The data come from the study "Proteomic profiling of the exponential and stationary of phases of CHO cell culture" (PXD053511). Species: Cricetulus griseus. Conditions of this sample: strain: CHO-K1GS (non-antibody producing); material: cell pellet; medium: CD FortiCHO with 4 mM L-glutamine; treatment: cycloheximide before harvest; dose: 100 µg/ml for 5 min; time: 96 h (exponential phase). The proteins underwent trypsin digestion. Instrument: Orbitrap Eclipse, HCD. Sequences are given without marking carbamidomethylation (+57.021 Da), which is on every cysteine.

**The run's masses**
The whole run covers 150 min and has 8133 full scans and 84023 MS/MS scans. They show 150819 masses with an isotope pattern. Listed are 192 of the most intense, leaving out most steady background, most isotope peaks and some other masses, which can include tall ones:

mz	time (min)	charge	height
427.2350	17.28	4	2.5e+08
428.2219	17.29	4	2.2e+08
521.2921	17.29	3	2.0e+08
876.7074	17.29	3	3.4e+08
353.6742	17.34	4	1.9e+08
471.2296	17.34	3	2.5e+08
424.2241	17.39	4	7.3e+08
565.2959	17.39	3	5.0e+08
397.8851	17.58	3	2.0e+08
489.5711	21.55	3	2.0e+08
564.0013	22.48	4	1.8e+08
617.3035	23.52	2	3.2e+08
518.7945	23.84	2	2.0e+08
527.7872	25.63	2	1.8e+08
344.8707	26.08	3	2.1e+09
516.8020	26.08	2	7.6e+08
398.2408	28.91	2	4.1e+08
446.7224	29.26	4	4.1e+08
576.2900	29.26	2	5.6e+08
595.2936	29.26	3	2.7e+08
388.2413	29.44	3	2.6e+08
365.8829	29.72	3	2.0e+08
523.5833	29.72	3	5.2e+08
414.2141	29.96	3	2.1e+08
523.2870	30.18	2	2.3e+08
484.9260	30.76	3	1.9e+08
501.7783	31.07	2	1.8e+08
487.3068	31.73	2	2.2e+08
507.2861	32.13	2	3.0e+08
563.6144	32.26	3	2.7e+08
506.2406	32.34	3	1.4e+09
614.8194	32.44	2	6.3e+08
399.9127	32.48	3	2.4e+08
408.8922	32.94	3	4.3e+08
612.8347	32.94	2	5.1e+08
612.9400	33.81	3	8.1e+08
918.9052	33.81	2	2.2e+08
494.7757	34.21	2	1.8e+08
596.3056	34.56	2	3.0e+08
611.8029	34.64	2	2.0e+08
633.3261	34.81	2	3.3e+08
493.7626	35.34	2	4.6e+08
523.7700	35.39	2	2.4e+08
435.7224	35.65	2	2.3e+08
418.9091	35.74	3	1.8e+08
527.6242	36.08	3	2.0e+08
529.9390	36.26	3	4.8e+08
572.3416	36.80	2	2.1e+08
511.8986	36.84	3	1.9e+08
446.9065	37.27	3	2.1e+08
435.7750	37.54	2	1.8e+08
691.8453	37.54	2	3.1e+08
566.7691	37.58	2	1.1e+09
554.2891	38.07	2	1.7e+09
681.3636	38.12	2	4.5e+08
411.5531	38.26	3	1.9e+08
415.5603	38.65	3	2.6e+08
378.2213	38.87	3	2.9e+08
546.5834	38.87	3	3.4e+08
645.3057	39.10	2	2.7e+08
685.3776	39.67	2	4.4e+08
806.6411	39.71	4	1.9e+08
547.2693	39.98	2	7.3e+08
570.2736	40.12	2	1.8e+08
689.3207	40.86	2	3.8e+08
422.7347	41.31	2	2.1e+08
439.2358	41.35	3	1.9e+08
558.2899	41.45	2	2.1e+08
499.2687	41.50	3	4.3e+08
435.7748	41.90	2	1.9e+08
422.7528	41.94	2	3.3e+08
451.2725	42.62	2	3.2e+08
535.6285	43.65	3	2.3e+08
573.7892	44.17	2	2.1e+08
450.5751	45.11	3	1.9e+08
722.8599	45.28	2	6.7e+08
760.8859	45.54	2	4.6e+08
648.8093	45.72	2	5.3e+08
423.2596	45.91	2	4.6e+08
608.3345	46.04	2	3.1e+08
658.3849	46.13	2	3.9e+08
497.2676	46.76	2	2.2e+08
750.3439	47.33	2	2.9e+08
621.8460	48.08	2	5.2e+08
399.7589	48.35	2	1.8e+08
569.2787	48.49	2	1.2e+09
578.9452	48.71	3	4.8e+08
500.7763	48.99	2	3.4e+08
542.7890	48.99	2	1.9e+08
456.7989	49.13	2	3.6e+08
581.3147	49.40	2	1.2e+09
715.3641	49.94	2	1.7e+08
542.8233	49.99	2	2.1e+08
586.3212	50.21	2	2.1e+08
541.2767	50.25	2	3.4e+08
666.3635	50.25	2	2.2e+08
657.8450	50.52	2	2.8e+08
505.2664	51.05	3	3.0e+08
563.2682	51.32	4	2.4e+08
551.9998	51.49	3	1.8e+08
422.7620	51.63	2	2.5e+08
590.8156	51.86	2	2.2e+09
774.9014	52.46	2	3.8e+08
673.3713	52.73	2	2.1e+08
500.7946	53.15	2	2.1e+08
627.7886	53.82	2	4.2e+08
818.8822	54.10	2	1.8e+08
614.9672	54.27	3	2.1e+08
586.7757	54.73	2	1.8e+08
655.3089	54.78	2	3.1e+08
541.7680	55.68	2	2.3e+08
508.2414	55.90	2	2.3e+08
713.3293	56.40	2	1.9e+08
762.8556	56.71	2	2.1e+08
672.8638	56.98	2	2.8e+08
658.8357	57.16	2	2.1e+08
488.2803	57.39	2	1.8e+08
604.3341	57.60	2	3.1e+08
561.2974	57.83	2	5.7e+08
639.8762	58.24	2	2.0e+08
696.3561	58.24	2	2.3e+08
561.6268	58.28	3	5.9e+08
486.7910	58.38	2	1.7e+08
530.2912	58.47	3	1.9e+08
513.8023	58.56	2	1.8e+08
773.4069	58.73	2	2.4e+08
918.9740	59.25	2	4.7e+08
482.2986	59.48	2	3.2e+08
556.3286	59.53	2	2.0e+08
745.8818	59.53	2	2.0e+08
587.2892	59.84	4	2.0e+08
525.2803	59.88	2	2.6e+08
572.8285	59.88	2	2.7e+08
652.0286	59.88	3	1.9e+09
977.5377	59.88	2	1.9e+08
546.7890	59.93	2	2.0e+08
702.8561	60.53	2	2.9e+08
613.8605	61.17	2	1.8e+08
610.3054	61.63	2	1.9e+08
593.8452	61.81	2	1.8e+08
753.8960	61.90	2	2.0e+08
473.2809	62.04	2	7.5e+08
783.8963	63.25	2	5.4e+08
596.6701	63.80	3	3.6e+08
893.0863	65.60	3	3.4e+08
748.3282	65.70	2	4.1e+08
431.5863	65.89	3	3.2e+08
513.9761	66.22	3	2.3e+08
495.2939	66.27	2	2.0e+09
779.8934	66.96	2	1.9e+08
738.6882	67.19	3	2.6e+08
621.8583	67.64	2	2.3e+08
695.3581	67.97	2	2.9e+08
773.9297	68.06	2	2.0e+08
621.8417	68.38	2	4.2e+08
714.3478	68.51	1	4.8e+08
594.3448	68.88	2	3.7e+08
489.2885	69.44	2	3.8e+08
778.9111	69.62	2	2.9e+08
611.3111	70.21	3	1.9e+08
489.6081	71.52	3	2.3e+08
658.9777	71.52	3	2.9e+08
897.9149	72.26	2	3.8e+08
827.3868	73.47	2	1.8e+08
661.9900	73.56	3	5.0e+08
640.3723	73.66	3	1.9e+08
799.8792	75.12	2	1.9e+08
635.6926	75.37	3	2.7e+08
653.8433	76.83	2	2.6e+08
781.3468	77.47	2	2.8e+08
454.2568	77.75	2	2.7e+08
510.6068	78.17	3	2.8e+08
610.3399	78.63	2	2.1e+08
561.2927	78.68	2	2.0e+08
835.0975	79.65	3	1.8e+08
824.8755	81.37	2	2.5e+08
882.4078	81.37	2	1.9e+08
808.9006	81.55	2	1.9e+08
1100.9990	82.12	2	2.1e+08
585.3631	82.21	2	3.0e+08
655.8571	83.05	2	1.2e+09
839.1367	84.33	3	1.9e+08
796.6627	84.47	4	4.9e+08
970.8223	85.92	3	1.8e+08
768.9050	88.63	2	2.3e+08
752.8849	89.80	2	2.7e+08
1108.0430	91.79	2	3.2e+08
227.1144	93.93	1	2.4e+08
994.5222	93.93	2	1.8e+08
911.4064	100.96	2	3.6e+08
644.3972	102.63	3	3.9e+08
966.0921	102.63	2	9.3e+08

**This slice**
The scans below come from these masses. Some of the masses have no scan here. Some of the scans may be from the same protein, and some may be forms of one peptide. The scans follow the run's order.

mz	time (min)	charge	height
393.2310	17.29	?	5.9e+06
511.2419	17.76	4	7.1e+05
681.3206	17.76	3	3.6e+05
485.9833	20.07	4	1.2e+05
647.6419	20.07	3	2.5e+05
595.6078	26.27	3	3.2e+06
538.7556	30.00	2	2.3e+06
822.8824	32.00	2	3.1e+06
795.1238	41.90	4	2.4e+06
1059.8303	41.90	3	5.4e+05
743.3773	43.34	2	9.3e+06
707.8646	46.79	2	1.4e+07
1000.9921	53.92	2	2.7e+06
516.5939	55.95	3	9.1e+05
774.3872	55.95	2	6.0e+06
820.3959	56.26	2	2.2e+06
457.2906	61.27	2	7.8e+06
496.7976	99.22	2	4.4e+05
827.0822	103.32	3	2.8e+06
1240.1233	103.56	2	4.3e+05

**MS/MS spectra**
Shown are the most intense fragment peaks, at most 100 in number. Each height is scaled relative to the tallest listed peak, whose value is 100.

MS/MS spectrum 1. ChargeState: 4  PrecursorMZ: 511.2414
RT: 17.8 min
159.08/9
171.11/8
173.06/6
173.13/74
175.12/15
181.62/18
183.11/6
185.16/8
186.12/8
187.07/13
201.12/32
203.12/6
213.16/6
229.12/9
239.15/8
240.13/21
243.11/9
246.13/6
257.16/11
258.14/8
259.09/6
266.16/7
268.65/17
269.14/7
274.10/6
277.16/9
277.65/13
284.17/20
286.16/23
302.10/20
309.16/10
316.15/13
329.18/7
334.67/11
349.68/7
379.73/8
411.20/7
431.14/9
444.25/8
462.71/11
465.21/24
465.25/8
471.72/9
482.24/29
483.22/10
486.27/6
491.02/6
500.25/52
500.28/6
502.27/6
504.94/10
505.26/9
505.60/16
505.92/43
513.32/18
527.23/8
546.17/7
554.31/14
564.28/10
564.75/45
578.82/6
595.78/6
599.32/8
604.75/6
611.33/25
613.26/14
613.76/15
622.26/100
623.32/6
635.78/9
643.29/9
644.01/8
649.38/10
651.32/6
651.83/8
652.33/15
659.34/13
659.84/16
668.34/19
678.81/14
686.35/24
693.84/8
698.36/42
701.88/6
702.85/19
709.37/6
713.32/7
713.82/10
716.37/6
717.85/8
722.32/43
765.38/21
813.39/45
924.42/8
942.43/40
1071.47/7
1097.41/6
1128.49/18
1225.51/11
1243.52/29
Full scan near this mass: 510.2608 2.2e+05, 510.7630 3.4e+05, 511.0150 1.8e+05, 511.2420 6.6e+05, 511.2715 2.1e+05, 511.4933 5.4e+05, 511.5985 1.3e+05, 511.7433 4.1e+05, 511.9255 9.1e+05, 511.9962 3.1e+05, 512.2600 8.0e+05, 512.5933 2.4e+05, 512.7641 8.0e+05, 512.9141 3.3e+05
Annotation:
m/z 159.08: int(GE-CO)
m/z 171.11: int(AV)
m/z 173.06: int(DG)
m/z 173.13: int(SI-CO)
m/z 183.11: int(SI-H2O)
m/z 186.12: int(KG)
m/z 187.07: int(GE)
m/z 201.12: int(SI)
m/z 229.12: int(ID)
m/z 240.13: b2-H2O
m/z 243.11: int(GNA)
m/z 258.14: b2
m/z 259.09: int(EE)
m/z 266.16: y2-H2O
m/z 284.17: y2
m/z 302.10: int(DGE)
m/z 316.15: int(SID)
m/z 334.67: b7-H2O²⁺
m/z 349.68: y7²⁺
m/z 411.20: b4-H2O
m/z 431.14: int(DGEE)
m/z 462.71: y9-H2O²⁺
m/z 471.72: y9²⁺
m/z 482.24: b5-H2O
m/z 483.22: b5-NH3
m/z 500.25: b5
m/z 527.23: y10-H2O²⁺
m/z 554.31: y5
m/z 564.75: y11²⁺
m/z 599.32: b6
m/z 611.33: y6
m/z 613.26: y12-H2O²⁺
m/z 613.76: y12-H2O²⁺ isotope
m/z 622.26: y12²⁺
m/z 668.34: b7-H2O
m/z 678.81: y13²⁺
m/z 686.35: b7
m/z 698.36: y7
m/z 713.32: y14-H2O²⁺
m/z 713.82: y14-NH3²⁺
m/z 722.32: y14²⁺
m/z 813.39: y8
m/z 924.42: y9-H2O
m/z 942.43: y9
m/z 1071.47: y10
m/z 1128.49: y11
m/z 1225.51: y12-H2O
m/z 1243.52: y12
Proposed peptide: EKGNAVSIDGEEDSGGNVHK [99%]
Source protein: Ribosomal RNA processing protein 1 homolog B isoform X2 (Rrp1b, A0A8C2LUX2)

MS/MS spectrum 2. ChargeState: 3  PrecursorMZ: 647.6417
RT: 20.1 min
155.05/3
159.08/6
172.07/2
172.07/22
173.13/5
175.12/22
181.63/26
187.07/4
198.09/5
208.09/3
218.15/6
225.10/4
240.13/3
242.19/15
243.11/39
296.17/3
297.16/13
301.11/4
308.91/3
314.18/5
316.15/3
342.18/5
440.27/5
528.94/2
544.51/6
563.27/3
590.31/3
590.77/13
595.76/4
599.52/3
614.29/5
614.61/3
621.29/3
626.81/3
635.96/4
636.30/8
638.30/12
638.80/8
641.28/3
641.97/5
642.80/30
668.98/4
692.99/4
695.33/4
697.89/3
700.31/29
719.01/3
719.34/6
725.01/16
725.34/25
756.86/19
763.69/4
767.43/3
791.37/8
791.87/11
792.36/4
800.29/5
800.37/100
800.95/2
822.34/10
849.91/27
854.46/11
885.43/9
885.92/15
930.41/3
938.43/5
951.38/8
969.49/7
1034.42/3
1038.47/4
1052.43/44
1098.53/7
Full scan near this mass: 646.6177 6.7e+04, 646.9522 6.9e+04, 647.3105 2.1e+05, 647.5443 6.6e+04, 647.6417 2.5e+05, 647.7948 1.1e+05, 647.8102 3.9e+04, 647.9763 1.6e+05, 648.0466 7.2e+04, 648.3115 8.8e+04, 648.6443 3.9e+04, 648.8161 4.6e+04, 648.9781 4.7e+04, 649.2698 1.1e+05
Annotation:
m/z 155.05: b2-NH3
m/z 159.08: int(GE-CO)
m/z 172.07: b2
m/z 175.12: y1
m/z 187.07: int(GE)
m/z 225.10: b3-H2O
m/z 243.11: b3
m/z 314.18: a4
m/z 316.15: int(SID)
m/z 342.18: b4
m/z 440.27: y3
m/z 614.29: y11²⁺
m/z 641.97: precursor-NH3³⁺
m/z 642.80: y12²⁺
m/z 700.31: y13²⁺
m/z 756.86: y14²⁺
m/z 767.43: y7
m/z 791.37: y15-H2O²⁺
m/z 791.87: y15-H2O²⁺ isotope
m/z 800.37: y15²⁺
m/z 849.91: y16²⁺
m/z 854.46: y8
m/z 885.43: y17²⁺
m/z 885.92: y17²⁺ isotope
m/z 969.49: y9
m/z 1098.53: y10
Proposed peptide: GNAVSIDGEEDSGGNVHKR [99%]
Source protein: Ribosomal RNA processing protein 1 homolog B isoform X2 (Rrp1b, A0A8C2LUX2)

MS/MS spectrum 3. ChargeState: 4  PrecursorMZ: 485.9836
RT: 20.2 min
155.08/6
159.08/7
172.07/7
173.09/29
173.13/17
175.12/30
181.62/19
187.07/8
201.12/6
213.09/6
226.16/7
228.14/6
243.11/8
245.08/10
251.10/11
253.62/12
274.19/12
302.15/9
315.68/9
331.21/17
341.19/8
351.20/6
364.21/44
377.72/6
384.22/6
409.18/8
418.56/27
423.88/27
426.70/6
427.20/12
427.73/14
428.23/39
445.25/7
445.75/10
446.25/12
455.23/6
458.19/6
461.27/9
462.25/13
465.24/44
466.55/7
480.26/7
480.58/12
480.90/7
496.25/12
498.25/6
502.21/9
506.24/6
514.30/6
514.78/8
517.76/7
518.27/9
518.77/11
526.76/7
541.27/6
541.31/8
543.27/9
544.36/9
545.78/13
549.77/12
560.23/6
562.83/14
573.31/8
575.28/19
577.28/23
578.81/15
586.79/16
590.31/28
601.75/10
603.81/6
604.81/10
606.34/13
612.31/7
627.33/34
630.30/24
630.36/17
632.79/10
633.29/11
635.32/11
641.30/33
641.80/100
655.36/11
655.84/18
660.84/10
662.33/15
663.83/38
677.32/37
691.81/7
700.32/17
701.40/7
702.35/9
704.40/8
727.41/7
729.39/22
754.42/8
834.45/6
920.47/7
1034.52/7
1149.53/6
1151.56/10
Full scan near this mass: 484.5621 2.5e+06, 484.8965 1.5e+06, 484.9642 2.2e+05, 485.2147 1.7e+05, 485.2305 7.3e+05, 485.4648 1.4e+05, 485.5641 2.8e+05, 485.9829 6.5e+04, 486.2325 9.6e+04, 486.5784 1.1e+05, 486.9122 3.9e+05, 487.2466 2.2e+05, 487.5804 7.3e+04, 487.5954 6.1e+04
Same neutral mass as scan 2, in a different charge state and at about the same time. Recurring here: that scan's b2, b3, y1 and y13²⁺.
Annotation:
m/z 172.07: b2
m/z 175.12: y1
m/z 243.11: b3
m/z 384.22: y7²⁺
m/z 427.73: y8²⁺
m/z 549.77: y10²⁺
m/z 700.32: y13²⁺
Proposed peptide: GNAVSIDGEEDSGGNVHKR [90%]
Source protein: Ribosomal RNA processing protein 1 homolog B isoform X2 (Rrp1b, A0A8C2LUX2)

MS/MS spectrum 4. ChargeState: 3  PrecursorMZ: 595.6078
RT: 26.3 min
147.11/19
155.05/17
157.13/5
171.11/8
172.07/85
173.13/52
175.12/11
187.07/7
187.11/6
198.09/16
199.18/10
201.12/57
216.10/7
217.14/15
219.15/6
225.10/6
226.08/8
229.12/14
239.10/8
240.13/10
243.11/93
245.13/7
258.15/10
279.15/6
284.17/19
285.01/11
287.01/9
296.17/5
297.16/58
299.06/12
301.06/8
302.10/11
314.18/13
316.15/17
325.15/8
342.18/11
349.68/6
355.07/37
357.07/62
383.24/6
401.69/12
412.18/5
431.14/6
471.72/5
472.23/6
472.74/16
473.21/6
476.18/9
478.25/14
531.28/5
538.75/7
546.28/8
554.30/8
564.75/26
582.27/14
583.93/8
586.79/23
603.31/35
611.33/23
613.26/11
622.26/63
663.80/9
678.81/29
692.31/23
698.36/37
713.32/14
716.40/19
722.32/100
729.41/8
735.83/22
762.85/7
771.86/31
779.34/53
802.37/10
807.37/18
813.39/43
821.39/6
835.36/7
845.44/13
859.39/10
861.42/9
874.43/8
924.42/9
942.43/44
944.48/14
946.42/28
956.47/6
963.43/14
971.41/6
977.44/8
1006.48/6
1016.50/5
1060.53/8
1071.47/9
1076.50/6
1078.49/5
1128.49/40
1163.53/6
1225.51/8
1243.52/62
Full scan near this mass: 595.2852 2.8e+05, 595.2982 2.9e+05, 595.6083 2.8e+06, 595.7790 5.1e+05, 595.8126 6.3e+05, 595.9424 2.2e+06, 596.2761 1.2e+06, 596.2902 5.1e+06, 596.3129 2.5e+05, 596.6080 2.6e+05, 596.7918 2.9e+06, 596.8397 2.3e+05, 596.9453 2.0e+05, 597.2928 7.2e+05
Relative to scan 2, the neutral mass is about 156.10 Da lighter. Shared peaks include that scan's b2, b3 and b4. Moved by the same mass: scan 2's y3 to 284.17 (y2 here), y7 to 611.33 (y6 here), y8 to 698.36 (y7 here), y9 to 813.39 (y8 here), y10 to 942.43 (y9 here).
Annotation:
m/z 147.11: y1
m/z 155.05: b2-NH3
m/z 171.11: int(AV)
m/z 172.07: b2
m/z 173.13: int(SI-CO)
m/z 187.07: int(GE)
m/z 187.11: int(VS)
m/z 201.12: int(SI)
m/z 225.10: b3-H2O
m/z 226.08: b3-NH3
m/z 229.12: int(ID)
m/z 240.13: int(AVS-H2O)
m/z 243.11: b3
m/z 258.15: int(AVS)
m/z 284.17: y2
m/z 302.10: int(DGE)
m/z 314.18: a4
m/z 316.15: int(SID)
m/z 325.15: b4-NH3
m/z 342.18: b4
m/z 349.68: y7²⁺
m/z 383.24: y3
m/z 412.18: b5-NH3
m/z 431.14: int(DGEE)
m/z 471.72: y9²⁺
m/z 554.30: y5
m/z 564.75: y11²⁺
m/z 611.33: y6
m/z 613.26: y12-H2O²⁺
m/z 622.26: y12²⁺
m/z 678.81: y13²⁺
m/z 698.36: y7
m/z 713.32: y14-H2O²⁺
m/z 722.32: y14²⁺
m/z 762.85: y15-H2O²⁺
m/z 771.86: y15²⁺
m/z 807.37: y16²⁺
m/z 813.39: y8
m/z 924.42: y9-H2O
m/z 942.43: y9
m/z 1071.47: y10
m/z 1128.49: y11
m/z 1225.51: y12-H2O
m/z 1243.52: y12
Proposed peptide: GNAVSIDGEEDSGGNVHK [99%]
Source protein: Ribosomal RNA processing protein 1 homolog B isoform X2 (Rrp1b, A0A8C2LUX2)

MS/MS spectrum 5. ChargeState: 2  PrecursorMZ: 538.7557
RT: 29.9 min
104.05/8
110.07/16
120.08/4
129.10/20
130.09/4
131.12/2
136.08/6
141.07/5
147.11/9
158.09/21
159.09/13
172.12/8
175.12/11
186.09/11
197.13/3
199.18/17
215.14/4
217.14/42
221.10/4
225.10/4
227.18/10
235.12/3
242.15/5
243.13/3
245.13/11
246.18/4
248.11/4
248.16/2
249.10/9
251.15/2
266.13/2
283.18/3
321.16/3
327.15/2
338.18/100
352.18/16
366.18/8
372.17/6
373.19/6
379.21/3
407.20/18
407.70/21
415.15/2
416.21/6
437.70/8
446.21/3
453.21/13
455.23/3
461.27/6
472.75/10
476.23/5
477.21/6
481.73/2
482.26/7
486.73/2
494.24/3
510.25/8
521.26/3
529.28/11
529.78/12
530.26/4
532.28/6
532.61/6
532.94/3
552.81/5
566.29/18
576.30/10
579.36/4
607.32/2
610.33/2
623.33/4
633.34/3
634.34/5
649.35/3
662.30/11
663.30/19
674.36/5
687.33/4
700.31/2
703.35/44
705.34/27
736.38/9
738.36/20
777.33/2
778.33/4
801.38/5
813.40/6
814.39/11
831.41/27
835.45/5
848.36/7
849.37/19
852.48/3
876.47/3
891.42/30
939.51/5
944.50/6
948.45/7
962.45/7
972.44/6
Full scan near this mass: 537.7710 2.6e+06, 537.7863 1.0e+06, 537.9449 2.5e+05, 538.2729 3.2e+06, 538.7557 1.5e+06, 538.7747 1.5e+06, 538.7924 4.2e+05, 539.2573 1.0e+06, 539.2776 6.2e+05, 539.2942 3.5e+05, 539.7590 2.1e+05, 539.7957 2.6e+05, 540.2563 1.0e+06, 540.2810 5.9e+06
Annotation:
m/z 129.10: y1-H2O
m/z 130.09: y1-NH3
m/z 147.11: y1
m/z 158.09: a2
m/z 159.09: immonium W
m/z 186.09: b2
m/z 246.18: y2
m/z 372.17: b3
m/z 437.70: y7-NH3²⁺
m/z 446.21: y7²⁺
m/z 461.27: y4
m/z 481.73: y8²⁺
m/z 576.30: y5
m/z 687.33: y6-H2O
m/z 705.34: y6
m/z 891.42: y7
m/z 962.45: y8
Proposed peptide: NAWEDSQVK [99%]
Source protein: Ribosomal RNA processing protein 1 homolog B isoform X2 (Rrp1b, A0A8C2LUX2)
Likely also present: MLQHIDYR [z=2] - y1 175.12, b2 245.13, y2 338.18, b3 373.19, y3 453.21, b4 510.25, y4 566.29, b5 623.33, y5 703.35, b6 738.36, y6 831.41, y7 944.50

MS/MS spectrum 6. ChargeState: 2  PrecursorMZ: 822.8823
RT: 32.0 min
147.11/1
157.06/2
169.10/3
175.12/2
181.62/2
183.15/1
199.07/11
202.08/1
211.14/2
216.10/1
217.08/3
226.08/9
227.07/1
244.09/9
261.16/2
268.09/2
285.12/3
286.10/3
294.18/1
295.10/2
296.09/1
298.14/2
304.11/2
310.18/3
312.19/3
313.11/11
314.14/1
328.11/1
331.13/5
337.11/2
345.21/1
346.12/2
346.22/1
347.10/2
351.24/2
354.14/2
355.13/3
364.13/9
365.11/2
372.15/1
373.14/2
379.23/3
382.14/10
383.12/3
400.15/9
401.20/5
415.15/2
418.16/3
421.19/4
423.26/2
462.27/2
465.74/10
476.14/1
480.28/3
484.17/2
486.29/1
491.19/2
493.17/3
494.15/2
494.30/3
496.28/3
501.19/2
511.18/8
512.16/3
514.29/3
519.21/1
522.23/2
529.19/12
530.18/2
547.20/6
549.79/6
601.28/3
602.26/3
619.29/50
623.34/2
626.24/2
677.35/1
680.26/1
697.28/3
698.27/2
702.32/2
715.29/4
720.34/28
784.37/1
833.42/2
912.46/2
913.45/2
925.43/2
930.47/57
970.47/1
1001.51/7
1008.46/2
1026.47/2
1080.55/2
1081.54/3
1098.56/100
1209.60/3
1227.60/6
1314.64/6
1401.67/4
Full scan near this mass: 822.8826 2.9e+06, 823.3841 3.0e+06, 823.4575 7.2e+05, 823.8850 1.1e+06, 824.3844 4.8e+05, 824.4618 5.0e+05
Annotation:
m/z 147.11: y1
m/z 169.10: int(PA)
m/z 183.15: int(PI-CO)
m/z 199.07: int(SE-H2O)
m/z 202.08: int(NS)
m/z 211.14: int(PI)
m/z 216.10: a2
m/z 217.08: int(SE)
m/z 226.08: b2-H2O
m/z 227.07: b2-NH3
m/z 244.09: b2
m/z 261.16: y2
m/z 286.10: int(SSE-H2O)
m/z 294.18: int(PIT-H2O)
m/z 298.14: int(EPA)
m/z 304.11: int(SSE)
m/z 312.19: int(PIT)
m/z 313.11: b3-H2O
m/z 314.14: int(SEP)
m/z 331.13: b3
m/z 379.23: int(PAPI)
m/z 400.15: b4-H2O
m/z 418.16: b4
m/z 421.19: y3
m/z 465.74: y8²⁺
m/z 480.28: int(PAPIT)
m/z 519.21: a5
m/z 522.23: y4
m/z 529.19: b5-H2O
m/z 530.18: b5-NH3
m/z 547.20: b5
m/z 549.79: y10²⁺
m/z 601.28: y5-H2O
m/z 602.26: y5-NH3
m/z 619.29: y5
m/z 626.24: b6-H2O
m/z 697.28: b7-H2O
m/z 698.27: b7-NH3
m/z 702.32: y6-H2O
m/z 715.29: b7
m/z 720.34: y6
m/z 833.42: y7
m/z 912.46: y8-H2O
m/z 913.45: y8-NH3
m/z 925.43: b9
m/z 930.47: y8
m/z 1001.51: y9
m/z 1008.46: b10-H2O
m/z 1026.47: b10
m/z 1080.55: y10-H2O
m/z 1081.54: y10-NH3
m/z 1098.56: y10
m/z 1209.60: y11-H2O
m/z 1227.60: y11
m/z 1314.64: y12
m/z 1401.67: y13
Proposed peptide: ENSSEPAPITPTCNK [99%]
Source protein: Ribosomal RNA processing protein 1 homolog B isoform X2 (Rrp1b, A0A8C2LUX2)

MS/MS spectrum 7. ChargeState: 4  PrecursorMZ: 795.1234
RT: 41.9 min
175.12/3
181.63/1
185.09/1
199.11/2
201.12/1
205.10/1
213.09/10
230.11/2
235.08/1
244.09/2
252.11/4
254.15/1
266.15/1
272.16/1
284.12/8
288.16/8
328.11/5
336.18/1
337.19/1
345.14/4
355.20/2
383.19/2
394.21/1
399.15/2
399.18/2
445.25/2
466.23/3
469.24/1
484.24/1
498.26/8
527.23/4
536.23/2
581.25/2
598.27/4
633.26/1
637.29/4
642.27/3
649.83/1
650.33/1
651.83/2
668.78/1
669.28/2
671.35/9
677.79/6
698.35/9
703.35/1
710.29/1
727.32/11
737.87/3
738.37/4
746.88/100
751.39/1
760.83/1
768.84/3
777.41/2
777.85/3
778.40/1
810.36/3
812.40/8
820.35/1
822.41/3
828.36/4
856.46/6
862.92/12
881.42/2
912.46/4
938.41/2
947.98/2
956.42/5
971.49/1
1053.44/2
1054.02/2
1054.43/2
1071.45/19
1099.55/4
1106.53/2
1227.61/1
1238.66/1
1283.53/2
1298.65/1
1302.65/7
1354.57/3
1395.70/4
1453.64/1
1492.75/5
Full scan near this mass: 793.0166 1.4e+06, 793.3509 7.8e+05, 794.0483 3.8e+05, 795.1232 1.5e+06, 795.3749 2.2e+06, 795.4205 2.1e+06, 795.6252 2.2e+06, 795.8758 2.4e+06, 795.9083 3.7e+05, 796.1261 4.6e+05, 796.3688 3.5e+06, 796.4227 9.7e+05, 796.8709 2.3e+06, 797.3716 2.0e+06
Annotation:
m/z 175.12: y1
m/z 185.09: int(DP-CO)
m/z 201.12: int(VT)
m/z 213.09: int(DP)
m/z 230.11: int(TQ)
m/z 235.08: b2-NH3
m/z 244.09: int(QD)
m/z 252.11: b2
m/z 254.15: int(AVT-H2O)
m/z 266.15: int(PPA)
m/z 272.16: int(AVT)
m/z 284.12: int(PDA)
m/z 328.11: int(DPD)
m/z 336.18: y6²⁺
m/z 337.19: int(KPE-H2O)
m/z 345.14: int(TQD)
m/z 355.20: int(KPE)
m/z 383.19: int(PDAV)
m/z 394.21: int(PPAQ)
m/z 399.15: int(DPDA)
m/z 399.18: b3
m/z 445.25: y4
m/z 484.24: int(PDAVT)
m/z 498.26: y15³⁺
m/z 527.23: b4
m/z 536.23: b9²⁺
m/z 598.27: b5
m/z 633.26: b11-H2O²⁺
m/z 642.27: b11²⁺
m/z 649.83: y13²⁺
m/z 650.33: y13²⁺ isotope
m/z 668.78: b12-H2O²⁺
m/z 669.28: b12-NH3²⁺
m/z 671.35: y6
m/z 677.79: b12²⁺
m/z 698.35: y14²⁺
m/z 710.29: b6-NH3
m/z 727.32: b6
m/z 737.87: y15-H2O²⁺
m/z 738.37: y15-NH3²⁺
m/z 746.88: y15²⁺
m/z 768.84: b14-H2O²⁺
m/z 777.85: b14²⁺
m/z 810.36: b7-H2O
m/z 812.40: y16²⁺
m/z 828.36: b7
m/z 856.46: y8
m/z 862.92: y17²⁺
m/z 912.46: y18²⁺
m/z 938.41: b8-H2O
m/z 947.98: y19²⁺
m/z 956.42: b8
m/z 971.49: y9
m/z 1053.44: b9-H2O
m/z 1054.02: y21²⁺
m/z 1054.43: b9-NH3
m/z 1071.45: b9
m/z 1099.55: y11
m/z 1227.61: y12
m/z 1283.53: b11
m/z 1298.65: y13
m/z 1354.57: b12
m/z 1395.70: y14
m/z 1453.64: b13
m/z 1492.75: y15
Proposed peptide: NHFQAETQDPDAVTMPPAQGADGKPEAAQR [99%]
Source protein: Ribosomal RNA processing protein 1 homolog B isoform X2 (Rrp1b, A0A8C2LUX2)

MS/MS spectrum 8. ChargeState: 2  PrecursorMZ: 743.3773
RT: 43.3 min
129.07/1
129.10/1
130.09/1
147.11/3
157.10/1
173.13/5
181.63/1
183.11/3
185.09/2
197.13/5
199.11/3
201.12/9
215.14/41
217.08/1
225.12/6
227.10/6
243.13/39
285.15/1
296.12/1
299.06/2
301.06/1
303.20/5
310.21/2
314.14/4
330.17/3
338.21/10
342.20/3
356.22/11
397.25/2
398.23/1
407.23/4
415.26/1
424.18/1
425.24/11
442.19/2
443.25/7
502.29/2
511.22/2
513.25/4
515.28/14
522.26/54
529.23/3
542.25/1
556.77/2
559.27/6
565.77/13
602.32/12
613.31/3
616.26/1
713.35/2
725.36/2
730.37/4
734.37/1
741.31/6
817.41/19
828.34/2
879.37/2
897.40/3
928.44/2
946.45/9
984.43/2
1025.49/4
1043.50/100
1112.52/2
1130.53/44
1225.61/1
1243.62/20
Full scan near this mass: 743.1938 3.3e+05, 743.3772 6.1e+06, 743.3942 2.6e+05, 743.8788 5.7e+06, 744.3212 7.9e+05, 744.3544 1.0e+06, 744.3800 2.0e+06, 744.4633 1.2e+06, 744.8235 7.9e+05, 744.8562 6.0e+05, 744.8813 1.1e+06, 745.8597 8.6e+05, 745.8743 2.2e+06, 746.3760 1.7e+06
Annotation:
m/z 129.10: y1-H2O
m/z 130.09: y1-NH3
m/z 147.11: y1
m/z 157.10: int(GV)
m/z 173.13: int(LS-CO)
m/z 183.11: int(LS-H2O)
m/z 185.09: int(SP)
m/z 199.11: int(PE-CO)
m/z 201.12: int(LS)
m/z 215.14: a2
m/z 217.08: int(ES)
m/z 225.12: b2-H2O
m/z 227.10: int(PE)
m/z 243.13: b2
m/z 296.12: int(SPE-H2O)
m/z 303.20: y3
m/z 314.14: int(SPE)
m/z 338.21: b3-H2O
m/z 356.22: b3
m/z 415.26: a4
m/z 425.24: b4-H2O
m/z 442.19: int(PESQ)
m/z 443.25: b4
m/z 513.25: y10-H2O²⁺
m/z 515.28: y5
m/z 522.26: y10²⁺
m/z 529.23: int(PESQS)
m/z 556.77: y11-H2O²⁺
m/z 565.77: y11²⁺
m/z 602.32: y6
m/z 613.31: y12-H2O²⁺
m/z 713.35: y7-NH3
m/z 730.37: y7
m/z 734.37: precursor-H2O²⁺
m/z 817.41: y8
m/z 928.44: y9-H2O
m/z 946.45: y9
m/z 1025.49: y10-H2O
m/z 1043.50: y10
m/z 1112.52: y11-H2O
m/z 1130.53: y11
m/z 1225.61: y12-H2O
m/z 1243.62: y12
Proposed peptide: EILSPESQSPDGVK [99%]
Source protein: Ribosomal RNA processing protein 1 homolog B isoform X2 (Rrp1b, A0A8C2LUX2)

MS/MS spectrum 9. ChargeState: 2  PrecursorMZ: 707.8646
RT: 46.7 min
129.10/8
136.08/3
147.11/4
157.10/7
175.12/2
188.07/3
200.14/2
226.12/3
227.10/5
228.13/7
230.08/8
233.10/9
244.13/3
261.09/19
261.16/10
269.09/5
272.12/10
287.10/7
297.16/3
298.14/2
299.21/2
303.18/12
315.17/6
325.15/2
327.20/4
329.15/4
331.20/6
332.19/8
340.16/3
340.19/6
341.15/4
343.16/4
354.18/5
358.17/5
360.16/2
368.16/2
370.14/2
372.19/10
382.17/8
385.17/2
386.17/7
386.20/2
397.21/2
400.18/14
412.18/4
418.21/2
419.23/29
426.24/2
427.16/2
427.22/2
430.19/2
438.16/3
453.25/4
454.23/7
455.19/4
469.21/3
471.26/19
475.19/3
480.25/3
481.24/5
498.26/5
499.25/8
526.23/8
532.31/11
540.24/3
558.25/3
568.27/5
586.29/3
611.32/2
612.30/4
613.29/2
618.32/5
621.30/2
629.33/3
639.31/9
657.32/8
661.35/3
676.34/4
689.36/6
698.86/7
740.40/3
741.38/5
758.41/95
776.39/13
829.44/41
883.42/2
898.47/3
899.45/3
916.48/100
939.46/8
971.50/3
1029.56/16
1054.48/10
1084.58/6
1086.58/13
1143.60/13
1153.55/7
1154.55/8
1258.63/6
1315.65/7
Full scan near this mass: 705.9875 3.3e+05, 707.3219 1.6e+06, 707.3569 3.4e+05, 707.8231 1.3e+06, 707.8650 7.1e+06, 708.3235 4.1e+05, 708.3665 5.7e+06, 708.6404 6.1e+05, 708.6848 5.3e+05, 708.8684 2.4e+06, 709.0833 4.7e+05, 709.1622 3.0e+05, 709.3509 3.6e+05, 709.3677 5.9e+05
Annotation:
m/z 129.10: a2
m/z 147.11: y1
m/z 157.10: b2
m/z 227.10: int(PE)
m/z 228.13: int(GGL)
m/z 230.08: int(GDG)
m/z 244.13: a3
m/z 261.16: y2
m/z 272.12: b3
m/z 287.10: int(GDGG)
m/z 298.14: int(APE)
m/z 315.17: y3-NH3
m/z 329.15: b4
m/z 332.19: y3
m/z 340.19: int(PEI)
m/z 343.16: int(DGGL)
m/z 358.17: a5
m/z 368.16: b5-H2O
m/z 385.17: int(SAPE)
m/z 386.17: b5
m/z 386.20: int(ISAN)
m/z 419.23: y4
m/z 427.22: int(PEIS)
m/z 471.26: a6
m/z 481.24: b6-H2O
m/z 498.26: int(PEISA)
m/z 499.25: b6
m/z 532.31: y5
m/z 568.27: b7-H2O
m/z 586.29: b7
m/z 612.30: int(PEISAN)
m/z 621.30: y13-NH3²⁺
m/z 629.33: a8
m/z 639.31: b8-H2O
m/z 657.32: b8
m/z 661.35: y6
m/z 698.86: precursor-H2O²⁺
m/z 740.40: y7-H2O
m/z 741.38: y7-NH3
m/z 758.41: y7
m/z 829.44: y8
m/z 883.42: b10
m/z 898.47: y9-H2O
m/z 899.45: y9-NH3
m/z 916.48: y9
m/z 1029.56: y10
m/z 1086.58: y11
m/z 1143.60: y12
m/z 1258.63: y13
m/z 1315.65: y14
Proposed peptide: VGDGGLSAPEISANK [99%]
Source protein: Ribosomal RNA processing protein 1 homolog B isoform X2 (Rrp1b, A0A8C2LUX2)

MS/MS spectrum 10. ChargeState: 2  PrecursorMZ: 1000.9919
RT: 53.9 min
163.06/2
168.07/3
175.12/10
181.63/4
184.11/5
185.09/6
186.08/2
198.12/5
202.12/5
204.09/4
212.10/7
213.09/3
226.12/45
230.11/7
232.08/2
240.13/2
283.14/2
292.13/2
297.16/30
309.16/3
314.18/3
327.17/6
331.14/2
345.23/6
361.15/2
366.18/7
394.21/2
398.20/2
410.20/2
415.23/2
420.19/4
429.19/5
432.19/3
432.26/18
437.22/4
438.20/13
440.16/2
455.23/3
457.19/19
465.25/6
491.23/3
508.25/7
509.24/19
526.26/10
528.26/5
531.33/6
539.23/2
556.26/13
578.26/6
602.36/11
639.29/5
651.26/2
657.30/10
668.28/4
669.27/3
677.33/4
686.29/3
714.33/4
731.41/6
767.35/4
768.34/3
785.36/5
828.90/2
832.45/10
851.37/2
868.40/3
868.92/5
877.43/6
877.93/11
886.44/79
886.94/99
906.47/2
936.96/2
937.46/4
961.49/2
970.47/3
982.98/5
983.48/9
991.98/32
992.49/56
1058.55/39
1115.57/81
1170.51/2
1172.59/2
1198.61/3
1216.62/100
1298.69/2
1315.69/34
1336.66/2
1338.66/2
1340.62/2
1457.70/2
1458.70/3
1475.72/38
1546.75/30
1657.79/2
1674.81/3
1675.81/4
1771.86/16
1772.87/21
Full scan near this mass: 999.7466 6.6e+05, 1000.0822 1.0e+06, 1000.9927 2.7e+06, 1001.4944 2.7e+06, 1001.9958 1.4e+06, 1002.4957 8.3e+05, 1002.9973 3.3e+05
Annotation:
m/z 175.12: y1
m/z 198.12: int(PQ-CO)
m/z 202.12: a2
m/z 212.10: b2-H2O
m/z 213.09: b2-NH3
m/z 226.12: int(PQ)
m/z 230.11: b2
m/z 232.08: int(AC)
m/z 297.16: int(PQA)
m/z 309.16: b3-H2O
m/z 327.17: b3
m/z 331.14: int(ACV)
m/z 345.23: y3
m/z 361.15: int(CVT)
m/z 398.20: int(TPQA)
m/z 415.23: y4-NH3
m/z 432.19: int(ACVT)
m/z 432.26: y4
m/z 437.22: b4-H2O
m/z 438.20: b4-NH3
m/z 455.23: b4
m/z 457.19: int(PQAC)
m/z 508.25: b5-H2O
m/z 509.24: b5-NH3
m/z 526.26: b5
m/z 531.33: y5
m/z 556.26: int(PQACV)
m/z 602.36: y6
m/z 657.30: int(PQACVT)
m/z 668.28: b6-H2O
m/z 669.27: b6-NH3
m/z 686.29: b6
m/z 731.41: y7
m/z 767.35: b7-H2O
m/z 785.36: b7
m/z 828.90: y16-H2O²⁺
m/z 832.45: y8
m/z 868.40: b8-H2O
m/z 877.43: y17-H2O²⁺
m/z 877.93: y17-NH3²⁺
m/z 886.44: y17²⁺
m/z 886.94: y17²⁺ isotope
m/z 936.96: y18²⁺
m/z 937.46: y18²⁺ isotope
m/z 961.49: y9
m/z 991.98: precursor-H2O²⁺
m/z 992.49: precursor-NH3²⁺
m/z 1058.55: y10
m/z 1115.57: y11
m/z 1198.61: y12-H2O
m/z 1216.62: y12
m/z 1315.69: y13
m/z 1457.70: y14-H2O
m/z 1458.70: y14-NH3
m/z 1475.72: y14
m/z 1546.75: y15
m/z 1657.79: y16-NH3
m/z 1674.81: y16
m/z 1675.81: y16 isotope
m/z 1771.86: y17
m/z 1772.87: y17 isotope
Proposed peptide: QTPQACVTGPETEAVSGIR [99%]
Source protein: Ribosomal RNA processing protein 1 homolog B isoform X2 (Rrp1b, A0A8C2LUX2)

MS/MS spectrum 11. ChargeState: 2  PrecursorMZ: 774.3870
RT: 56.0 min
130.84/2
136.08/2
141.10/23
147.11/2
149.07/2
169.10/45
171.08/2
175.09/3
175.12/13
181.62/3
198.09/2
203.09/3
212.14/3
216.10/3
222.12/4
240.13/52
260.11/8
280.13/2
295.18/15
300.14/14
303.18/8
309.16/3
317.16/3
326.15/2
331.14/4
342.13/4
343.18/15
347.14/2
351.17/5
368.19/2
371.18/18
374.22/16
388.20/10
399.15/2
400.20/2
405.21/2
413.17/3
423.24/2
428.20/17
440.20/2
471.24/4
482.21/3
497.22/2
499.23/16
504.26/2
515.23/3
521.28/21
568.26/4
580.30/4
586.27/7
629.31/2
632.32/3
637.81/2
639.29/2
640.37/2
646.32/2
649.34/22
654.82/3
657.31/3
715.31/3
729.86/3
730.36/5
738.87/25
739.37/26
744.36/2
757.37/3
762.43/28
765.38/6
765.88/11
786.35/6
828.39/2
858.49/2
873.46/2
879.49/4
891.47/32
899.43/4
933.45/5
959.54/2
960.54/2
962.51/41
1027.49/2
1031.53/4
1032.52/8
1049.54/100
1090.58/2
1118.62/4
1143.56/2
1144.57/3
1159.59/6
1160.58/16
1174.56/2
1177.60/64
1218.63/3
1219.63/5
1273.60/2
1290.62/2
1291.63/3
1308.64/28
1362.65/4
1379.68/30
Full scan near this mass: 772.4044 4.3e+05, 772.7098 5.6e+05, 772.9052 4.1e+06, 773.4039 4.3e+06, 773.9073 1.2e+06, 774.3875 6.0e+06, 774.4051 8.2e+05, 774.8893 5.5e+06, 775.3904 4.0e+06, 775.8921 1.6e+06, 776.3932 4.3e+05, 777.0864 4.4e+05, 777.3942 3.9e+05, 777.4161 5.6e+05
Annotation:
m/z 141.10: a2
m/z 169.10: b2
m/z 175.09: int(AM-CO)
m/z 175.12: y1
m/z 198.09: int(QS-H2O)
m/z 203.09: int(AM)
m/z 212.14: a3
m/z 216.10: int(QS)
m/z 222.12: b3-H2O
m/z 240.13: b3
m/z 260.11: int(MQ)
m/z 300.14: int(PAM)
m/z 303.18: y2
m/z 331.14: int(AMQ)
m/z 343.18: a4
m/z 347.14: int(MQS)
m/z 371.18: b4
m/z 374.22: y3
m/z 428.20: int(PAMQ)
m/z 471.24: a5
m/z 482.21: b5-NH3
m/z 499.23: b5
m/z 504.26: y4-NH3
m/z 515.23: int(PAMQS)
m/z 521.28: y4
m/z 568.26: b6-H2O
m/z 580.30: y10-H2O²⁺
m/z 586.27: b6
m/z 629.31: a7
m/z 632.32: y5-NH3
m/z 639.29: b7-H2O
m/z 649.34: y5
m/z 654.82: y11²⁺
m/z 657.31: b7
m/z 729.86: y13-H2O²⁺
m/z 730.36: y13-NH3²⁺
m/z 738.87: y13²⁺
m/z 739.37: y13²⁺ isotope
m/z 762.43: y6
m/z 765.38: precursor-H2O²⁺
m/z 765.88: precursor-NH3²⁺
m/z 786.35: b8
m/z 873.46: y7-H2O
m/z 891.47: y7
m/z 899.43: b9
m/z 962.51: y8
m/z 1027.49: b10
m/z 1031.53: y9-H2O
m/z 1032.52: y9-NH3
m/z 1049.54: y9
m/z 1159.59: y10-H2O
m/z 1160.58: y10-NH3
m/z 1174.56: b11
m/z 1177.60: y10
m/z 1290.62: y11-H2O
m/z 1308.64: y11
m/z 1362.65: y12-NH3
m/z 1379.68: y12
Proposed peptide: APAMQSAELQFAQR [99%]
Source protein: Ribosomal RNA processing protein 1 homolog B isoform X2 (Rrp1b, A0A8C2LUX2)

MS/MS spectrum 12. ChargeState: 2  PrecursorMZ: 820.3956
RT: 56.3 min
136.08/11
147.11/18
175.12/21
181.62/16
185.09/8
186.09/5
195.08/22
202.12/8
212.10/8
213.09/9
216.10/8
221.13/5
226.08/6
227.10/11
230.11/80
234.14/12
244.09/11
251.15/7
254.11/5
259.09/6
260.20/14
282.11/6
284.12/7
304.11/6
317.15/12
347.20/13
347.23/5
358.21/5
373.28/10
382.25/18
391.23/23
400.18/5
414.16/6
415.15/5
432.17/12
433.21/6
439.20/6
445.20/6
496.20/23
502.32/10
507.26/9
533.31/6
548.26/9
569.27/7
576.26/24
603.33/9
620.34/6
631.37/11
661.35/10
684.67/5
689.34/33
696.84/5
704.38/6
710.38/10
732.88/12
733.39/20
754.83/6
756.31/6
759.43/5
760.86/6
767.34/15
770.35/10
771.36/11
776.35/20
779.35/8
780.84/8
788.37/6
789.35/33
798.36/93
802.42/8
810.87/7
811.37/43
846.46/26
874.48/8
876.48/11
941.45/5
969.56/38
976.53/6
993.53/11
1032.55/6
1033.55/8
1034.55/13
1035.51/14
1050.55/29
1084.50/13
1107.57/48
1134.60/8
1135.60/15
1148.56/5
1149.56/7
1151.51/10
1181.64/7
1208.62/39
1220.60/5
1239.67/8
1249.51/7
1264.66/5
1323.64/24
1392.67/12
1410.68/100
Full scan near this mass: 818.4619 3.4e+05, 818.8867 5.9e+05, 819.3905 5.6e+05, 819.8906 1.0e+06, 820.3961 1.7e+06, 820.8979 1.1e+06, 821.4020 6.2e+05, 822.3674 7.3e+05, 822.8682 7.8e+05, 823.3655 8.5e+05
Annotation:
m/z 147.11: y1
m/z 202.12: a2
m/z 212.10: b2-H2O
m/z 213.09: b2-NH3
m/z 216.10: int(TGG)
m/z 230.11: b2
m/z 260.20: y2
m/z 304.11: int(SDT)
m/z 317.15: b3
m/z 373.28: y3
m/z 414.16: b4-H2O
m/z 415.15: b4-NH3
m/z 432.17: b4
m/z 502.32: y4
m/z 631.37: y5
m/z 696.84: y13-H2O²⁺
m/z 759.43: y6
m/z 760.86: y14-H2O²⁺
m/z 846.46: y7
m/z 993.53: y8
m/z 1050.55: y9
m/z 1107.57: y10
m/z 1208.62: y11
m/z 1323.64: y12
m/z 1392.67: y13-H2O
m/z 1410.68: y13
Proposed peptide: TQSDTGGFSQEELLK [99%]
Source protein: Ribosomal RNA processing protein 1 homolog B isoform X2 (Rrp1b, A0A8C2LUX2)

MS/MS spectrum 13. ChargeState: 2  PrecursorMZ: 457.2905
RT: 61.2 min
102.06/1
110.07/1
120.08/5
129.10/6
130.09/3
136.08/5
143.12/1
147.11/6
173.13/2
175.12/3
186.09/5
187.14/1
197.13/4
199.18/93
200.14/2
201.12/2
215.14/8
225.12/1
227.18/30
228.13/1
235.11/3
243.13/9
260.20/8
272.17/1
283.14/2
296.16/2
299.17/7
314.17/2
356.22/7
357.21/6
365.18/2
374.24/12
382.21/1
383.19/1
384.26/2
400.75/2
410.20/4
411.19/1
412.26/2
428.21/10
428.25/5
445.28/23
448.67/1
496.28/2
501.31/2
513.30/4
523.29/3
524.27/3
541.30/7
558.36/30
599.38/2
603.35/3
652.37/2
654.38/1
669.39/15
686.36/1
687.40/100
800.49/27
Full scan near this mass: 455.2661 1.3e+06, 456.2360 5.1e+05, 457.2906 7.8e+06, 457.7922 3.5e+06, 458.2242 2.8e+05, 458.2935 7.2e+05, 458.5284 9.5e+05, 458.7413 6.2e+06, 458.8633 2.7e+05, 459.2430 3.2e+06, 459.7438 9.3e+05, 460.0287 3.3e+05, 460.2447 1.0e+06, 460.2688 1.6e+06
Annotation:
m/z 102.06: immonium E
m/z 129.10: y1-H2O
m/z 130.09: y1-NH3
m/z 147.11: y1
m/z 186.09: int(AN)
m/z 199.18: a2
m/z 200.14: int(NL-CO)
m/z 215.14: int(LE-CO)
m/z 225.12: int(LE-H2O)
m/z 227.18: b2
m/z 228.13: int(NL)
m/z 243.13: int(LE)
m/z 260.20: y2
m/z 296.16: int(EIA-H2O)
m/z 299.17: int(IAN)
m/z 314.17: int(EIA)
m/z 356.22: b3
m/z 357.21: y3-NH3
m/z 374.24: y3
m/z 400.75: y7²⁺
m/z 412.26: int(IANL)
m/z 428.21: int(EIAN)
m/z 428.25: y4-NH3
m/z 445.28: y4
m/z 558.36: y5
m/z 654.38: b6
m/z 669.39: y6-H2O
m/z 687.40: y6
m/z 800.49: y7
Proposed peptide: LLEIANLK [99%]
Source protein: Ribosomal RNA processing protein 1 homolog B isoform X2 (Rrp1b, A0A8C2LUX2)

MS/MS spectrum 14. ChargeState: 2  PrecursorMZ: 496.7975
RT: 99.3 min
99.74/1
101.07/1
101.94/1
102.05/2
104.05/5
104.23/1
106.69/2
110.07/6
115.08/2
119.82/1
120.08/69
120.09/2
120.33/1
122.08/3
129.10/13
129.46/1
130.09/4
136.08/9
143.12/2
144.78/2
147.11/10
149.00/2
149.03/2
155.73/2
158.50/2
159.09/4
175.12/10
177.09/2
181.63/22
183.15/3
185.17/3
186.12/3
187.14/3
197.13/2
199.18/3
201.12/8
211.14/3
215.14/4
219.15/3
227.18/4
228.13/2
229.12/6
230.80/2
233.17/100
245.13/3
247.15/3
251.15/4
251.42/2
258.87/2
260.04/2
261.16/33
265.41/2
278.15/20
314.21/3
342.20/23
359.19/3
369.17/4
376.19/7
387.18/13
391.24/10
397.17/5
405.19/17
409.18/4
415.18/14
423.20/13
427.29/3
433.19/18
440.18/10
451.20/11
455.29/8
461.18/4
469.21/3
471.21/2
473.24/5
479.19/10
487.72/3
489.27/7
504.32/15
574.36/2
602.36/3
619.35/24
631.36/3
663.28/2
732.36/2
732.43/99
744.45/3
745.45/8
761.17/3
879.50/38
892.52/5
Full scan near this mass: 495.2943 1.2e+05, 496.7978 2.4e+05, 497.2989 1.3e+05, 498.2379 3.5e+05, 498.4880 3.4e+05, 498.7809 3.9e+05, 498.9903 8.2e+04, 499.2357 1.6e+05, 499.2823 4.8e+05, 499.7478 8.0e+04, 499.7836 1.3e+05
Annotation:
m/z 104.05: immonium M
m/z 120.08: immonium F
m/z 129.10: y1-H2O
m/z 130.09: y1-NH3
m/z 147.11: y1
m/z 199.18: int(IL-CO)
m/z 201.12: int(LD-CO)
m/z 227.18: int(IL)
m/z 229.12: int(LD)
m/z 233.17: a2
m/z 245.13: int(LM)
m/z 261.16: b2
m/z 278.15: y2
m/z 342.20: int(LDI)
m/z 376.19: int(FLD)
m/z 391.24: y3
m/z 455.29: int(LDIL)
m/z 473.24: int(DILM)
m/z 489.27: b4
m/z 504.32: y4
m/z 574.36: a5
m/z 602.36: b5
m/z 619.35: y5
m/z 732.43: y6
m/z 879.50: y7
Proposed peptide: LFLDILMK [99%]
Source protein: Ribosomal RNA processing protein 1 homolog B isoform X2 (Rrp1b, A0A8C2LUX2)

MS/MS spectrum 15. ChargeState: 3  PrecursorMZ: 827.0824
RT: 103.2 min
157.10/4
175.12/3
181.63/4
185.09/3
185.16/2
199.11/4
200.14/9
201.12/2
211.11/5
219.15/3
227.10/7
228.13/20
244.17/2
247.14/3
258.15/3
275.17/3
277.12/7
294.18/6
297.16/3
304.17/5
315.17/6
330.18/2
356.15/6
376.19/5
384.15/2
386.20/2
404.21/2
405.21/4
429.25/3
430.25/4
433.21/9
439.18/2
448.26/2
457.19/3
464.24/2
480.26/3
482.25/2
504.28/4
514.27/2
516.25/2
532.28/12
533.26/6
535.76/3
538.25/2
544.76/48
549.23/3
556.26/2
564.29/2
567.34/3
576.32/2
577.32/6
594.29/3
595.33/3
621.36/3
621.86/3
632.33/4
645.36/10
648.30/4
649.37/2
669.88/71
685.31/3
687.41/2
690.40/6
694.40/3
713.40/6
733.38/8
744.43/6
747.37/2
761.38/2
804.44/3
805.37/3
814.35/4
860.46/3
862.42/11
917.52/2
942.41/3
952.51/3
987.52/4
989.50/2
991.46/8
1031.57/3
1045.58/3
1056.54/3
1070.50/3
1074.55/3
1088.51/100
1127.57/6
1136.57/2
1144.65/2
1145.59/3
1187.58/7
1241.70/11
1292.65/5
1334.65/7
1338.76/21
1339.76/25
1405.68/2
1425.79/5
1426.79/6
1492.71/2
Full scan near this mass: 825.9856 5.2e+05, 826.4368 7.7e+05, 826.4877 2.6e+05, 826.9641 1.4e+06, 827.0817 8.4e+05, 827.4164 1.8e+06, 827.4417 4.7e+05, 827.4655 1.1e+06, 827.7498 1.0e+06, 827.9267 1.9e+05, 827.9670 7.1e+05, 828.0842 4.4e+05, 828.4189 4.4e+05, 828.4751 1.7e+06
Annotation:
m/z 157.10: b2
m/z 199.11: int(PE-CO)
m/z 201.12: int(TV)
m/z 219.15: int(VF-CO)
m/z 227.10: int(PE)
m/z 247.14: int(VF)
m/z 258.15: y2-NH3
m/z 275.17: y2
m/z 277.12: int(FE)
m/z 304.17: b3
m/z 356.15: int(PEE)
m/z 376.19: int(VFE)
m/z 386.20: y3-H2O
m/z 404.21: y3
m/z 405.21: a4
m/z 433.21: b4
m/z 457.19: int(PEET)
m/z 504.28: a5
m/z 514.27: b5-H2O
m/z 532.28: b5
m/z 533.26: y4
m/z 535.76: y9-H2O²⁺
m/z 544.76: y9²⁺
m/z 556.26: int(PEETV)
m/z 594.29: y10²⁺
m/z 632.33: y5
m/z 645.36: b6
m/z 685.31: int(PEETVE)
m/z 733.38: y6
m/z 744.43: b7
m/z 862.42: y7
m/z 987.52: b9
m/z 991.46: y8
m/z 1056.54: b10-H2O
m/z 1070.50: y9-H2O
m/z 1074.55: b10
m/z 1088.51: y9
m/z 1127.57: b11-H2O
m/z 1145.59: b11
m/z 1187.58: y10
m/z 1292.65: b12
m/z 1334.65: y11
m/z 1405.68: y12
m/z 1492.71: y13
Proposed peptide: GVFEVIVDQSAFVPEETVEEQK [99%]
Source protein: Ribosomal RNA processing protein 1 homolog B isoform X2 (Rrp1b, A0A8C2LUX2)

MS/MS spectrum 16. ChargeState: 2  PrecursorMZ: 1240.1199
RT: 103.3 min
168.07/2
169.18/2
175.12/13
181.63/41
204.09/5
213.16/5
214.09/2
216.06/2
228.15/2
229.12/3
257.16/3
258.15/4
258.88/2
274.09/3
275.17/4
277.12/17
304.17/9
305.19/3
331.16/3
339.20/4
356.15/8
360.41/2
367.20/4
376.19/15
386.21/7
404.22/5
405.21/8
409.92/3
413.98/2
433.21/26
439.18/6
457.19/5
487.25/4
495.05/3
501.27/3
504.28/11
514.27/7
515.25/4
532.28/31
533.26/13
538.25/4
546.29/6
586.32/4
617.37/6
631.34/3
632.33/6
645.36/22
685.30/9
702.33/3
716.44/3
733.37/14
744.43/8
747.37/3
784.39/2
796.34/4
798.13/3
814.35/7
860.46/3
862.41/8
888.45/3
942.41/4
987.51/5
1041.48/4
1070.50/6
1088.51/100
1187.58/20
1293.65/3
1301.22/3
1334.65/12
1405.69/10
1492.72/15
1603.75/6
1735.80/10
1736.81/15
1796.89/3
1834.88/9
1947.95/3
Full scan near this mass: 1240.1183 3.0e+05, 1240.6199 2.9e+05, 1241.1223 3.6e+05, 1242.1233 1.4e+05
The same neutral mass as scan 15, in a different charge state and at about the same time. The peaks in common include that scan's y5, y6, y7, y9, y10, y11, y12 and y13.
Annotation:
m/z 213.16: int(VI)
m/z 229.12: int(EV)
m/z 257.16: y2-H2O
m/z 258.15: y2-NH3
m/z 275.17: y2
m/z 277.12: int(FE)
m/z 304.17: b3
m/z 356.15: int(PEE)
m/z 376.19: int(VFE)
m/z 386.21: y3-H2O
m/z 404.22: y3
m/z 405.21: a4
m/z 433.21: b4
m/z 457.19: int(PEET)
m/z 504.28: a5
m/z 514.27: b5-H2O
m/z 515.25: y4-H2O
m/z 532.28: b5
m/z 533.26: y4
m/z 617.37: a6
m/z 632.33: y5
m/z 645.36: b6
m/z 685.30: int(PEETVE)
m/z 716.44: a7
m/z 733.37: y6
m/z 744.43: b7
m/z 862.41: y7
m/z 987.51: b9
m/z 1070.50: y9-H2O
m/z 1088.51: y9
m/z 1187.58: y10
m/z 1334.65: y11
m/z 1405.69: y12
m/z 1492.72: y13
m/z 1603.75: y14-NH3
m/z 1735.80: y15
m/z 1736.81: y15 isotope
m/z 1834.88: y16
m/z 1947.95: y17
Proposed peptide: GVFEVIVDQSAFVPEETVEEQK [99%]
Source protein: Ribosomal RNA processing protein 1 homolog B isoform X2 (Rrp1b, A0A8C2LUX2)

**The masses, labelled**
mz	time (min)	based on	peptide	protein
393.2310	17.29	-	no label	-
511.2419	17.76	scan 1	EKGNAVSIDGEEDSGGNVHK	Rrp1b
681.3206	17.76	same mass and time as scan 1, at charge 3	EKGNAVSIDGEEDSGGNVHK	Rrp1b
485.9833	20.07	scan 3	GNAVSIDGEEDSGGNVHKR	Rrp1b
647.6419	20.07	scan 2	GNAVSIDGEEDSGGNVHKR	Rrp1b
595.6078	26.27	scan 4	GNAVSIDGEEDSGGNVHK	Rrp1b
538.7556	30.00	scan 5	NAWEDSQVK	Rrp1b
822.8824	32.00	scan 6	ENSSEPAPITPTCNK	Rrp1b
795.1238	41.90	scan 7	NHFQAETQDPDAVTMPPAQGADGKPEAAQR	Rrp1b
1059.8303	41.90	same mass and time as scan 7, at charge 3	NHFQAETQDPDAVTMPPAQGADGKPEAAQR	Rrp1b
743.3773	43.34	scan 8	EILSPESQSPDGVK	Rrp1b
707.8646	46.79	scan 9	VGDGGLSAPEISANK	Rrp1b
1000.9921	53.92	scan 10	QTPQACVTGPETEAVSGIR	Rrp1b
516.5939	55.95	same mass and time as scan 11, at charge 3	APAMQSAELQFAQR	Rrp1b
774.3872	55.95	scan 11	APAMQSAELQFAQR	Rrp1b
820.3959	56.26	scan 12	TQSDTGGFSQEELLK	Rrp1b
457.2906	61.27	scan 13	LLEIANLK	Rrp1b
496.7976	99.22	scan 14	LFLDILMK	Rrp1b
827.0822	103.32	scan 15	GVFEVIVDQSAFVPEETVEEQK	Rrp1b
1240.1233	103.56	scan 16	GVFEVIVDQSAFVPEETVEEQK	Rrp1b

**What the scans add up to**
- Scans 1, 2, 3, 4, 5, 6, 7, 8, 9, 10, 11, 12, 13, 14, 15 and 16: 14 peptides of Ribosomal RNA processing protein 1 homolog B isoform X2 (Rrp1b, A0A8C2LUX2). These scans cover residues 2-15, 39-53, 135-165, 215-236, 239-253, 305-312, 376-396 and 404-467 of its 745 residues.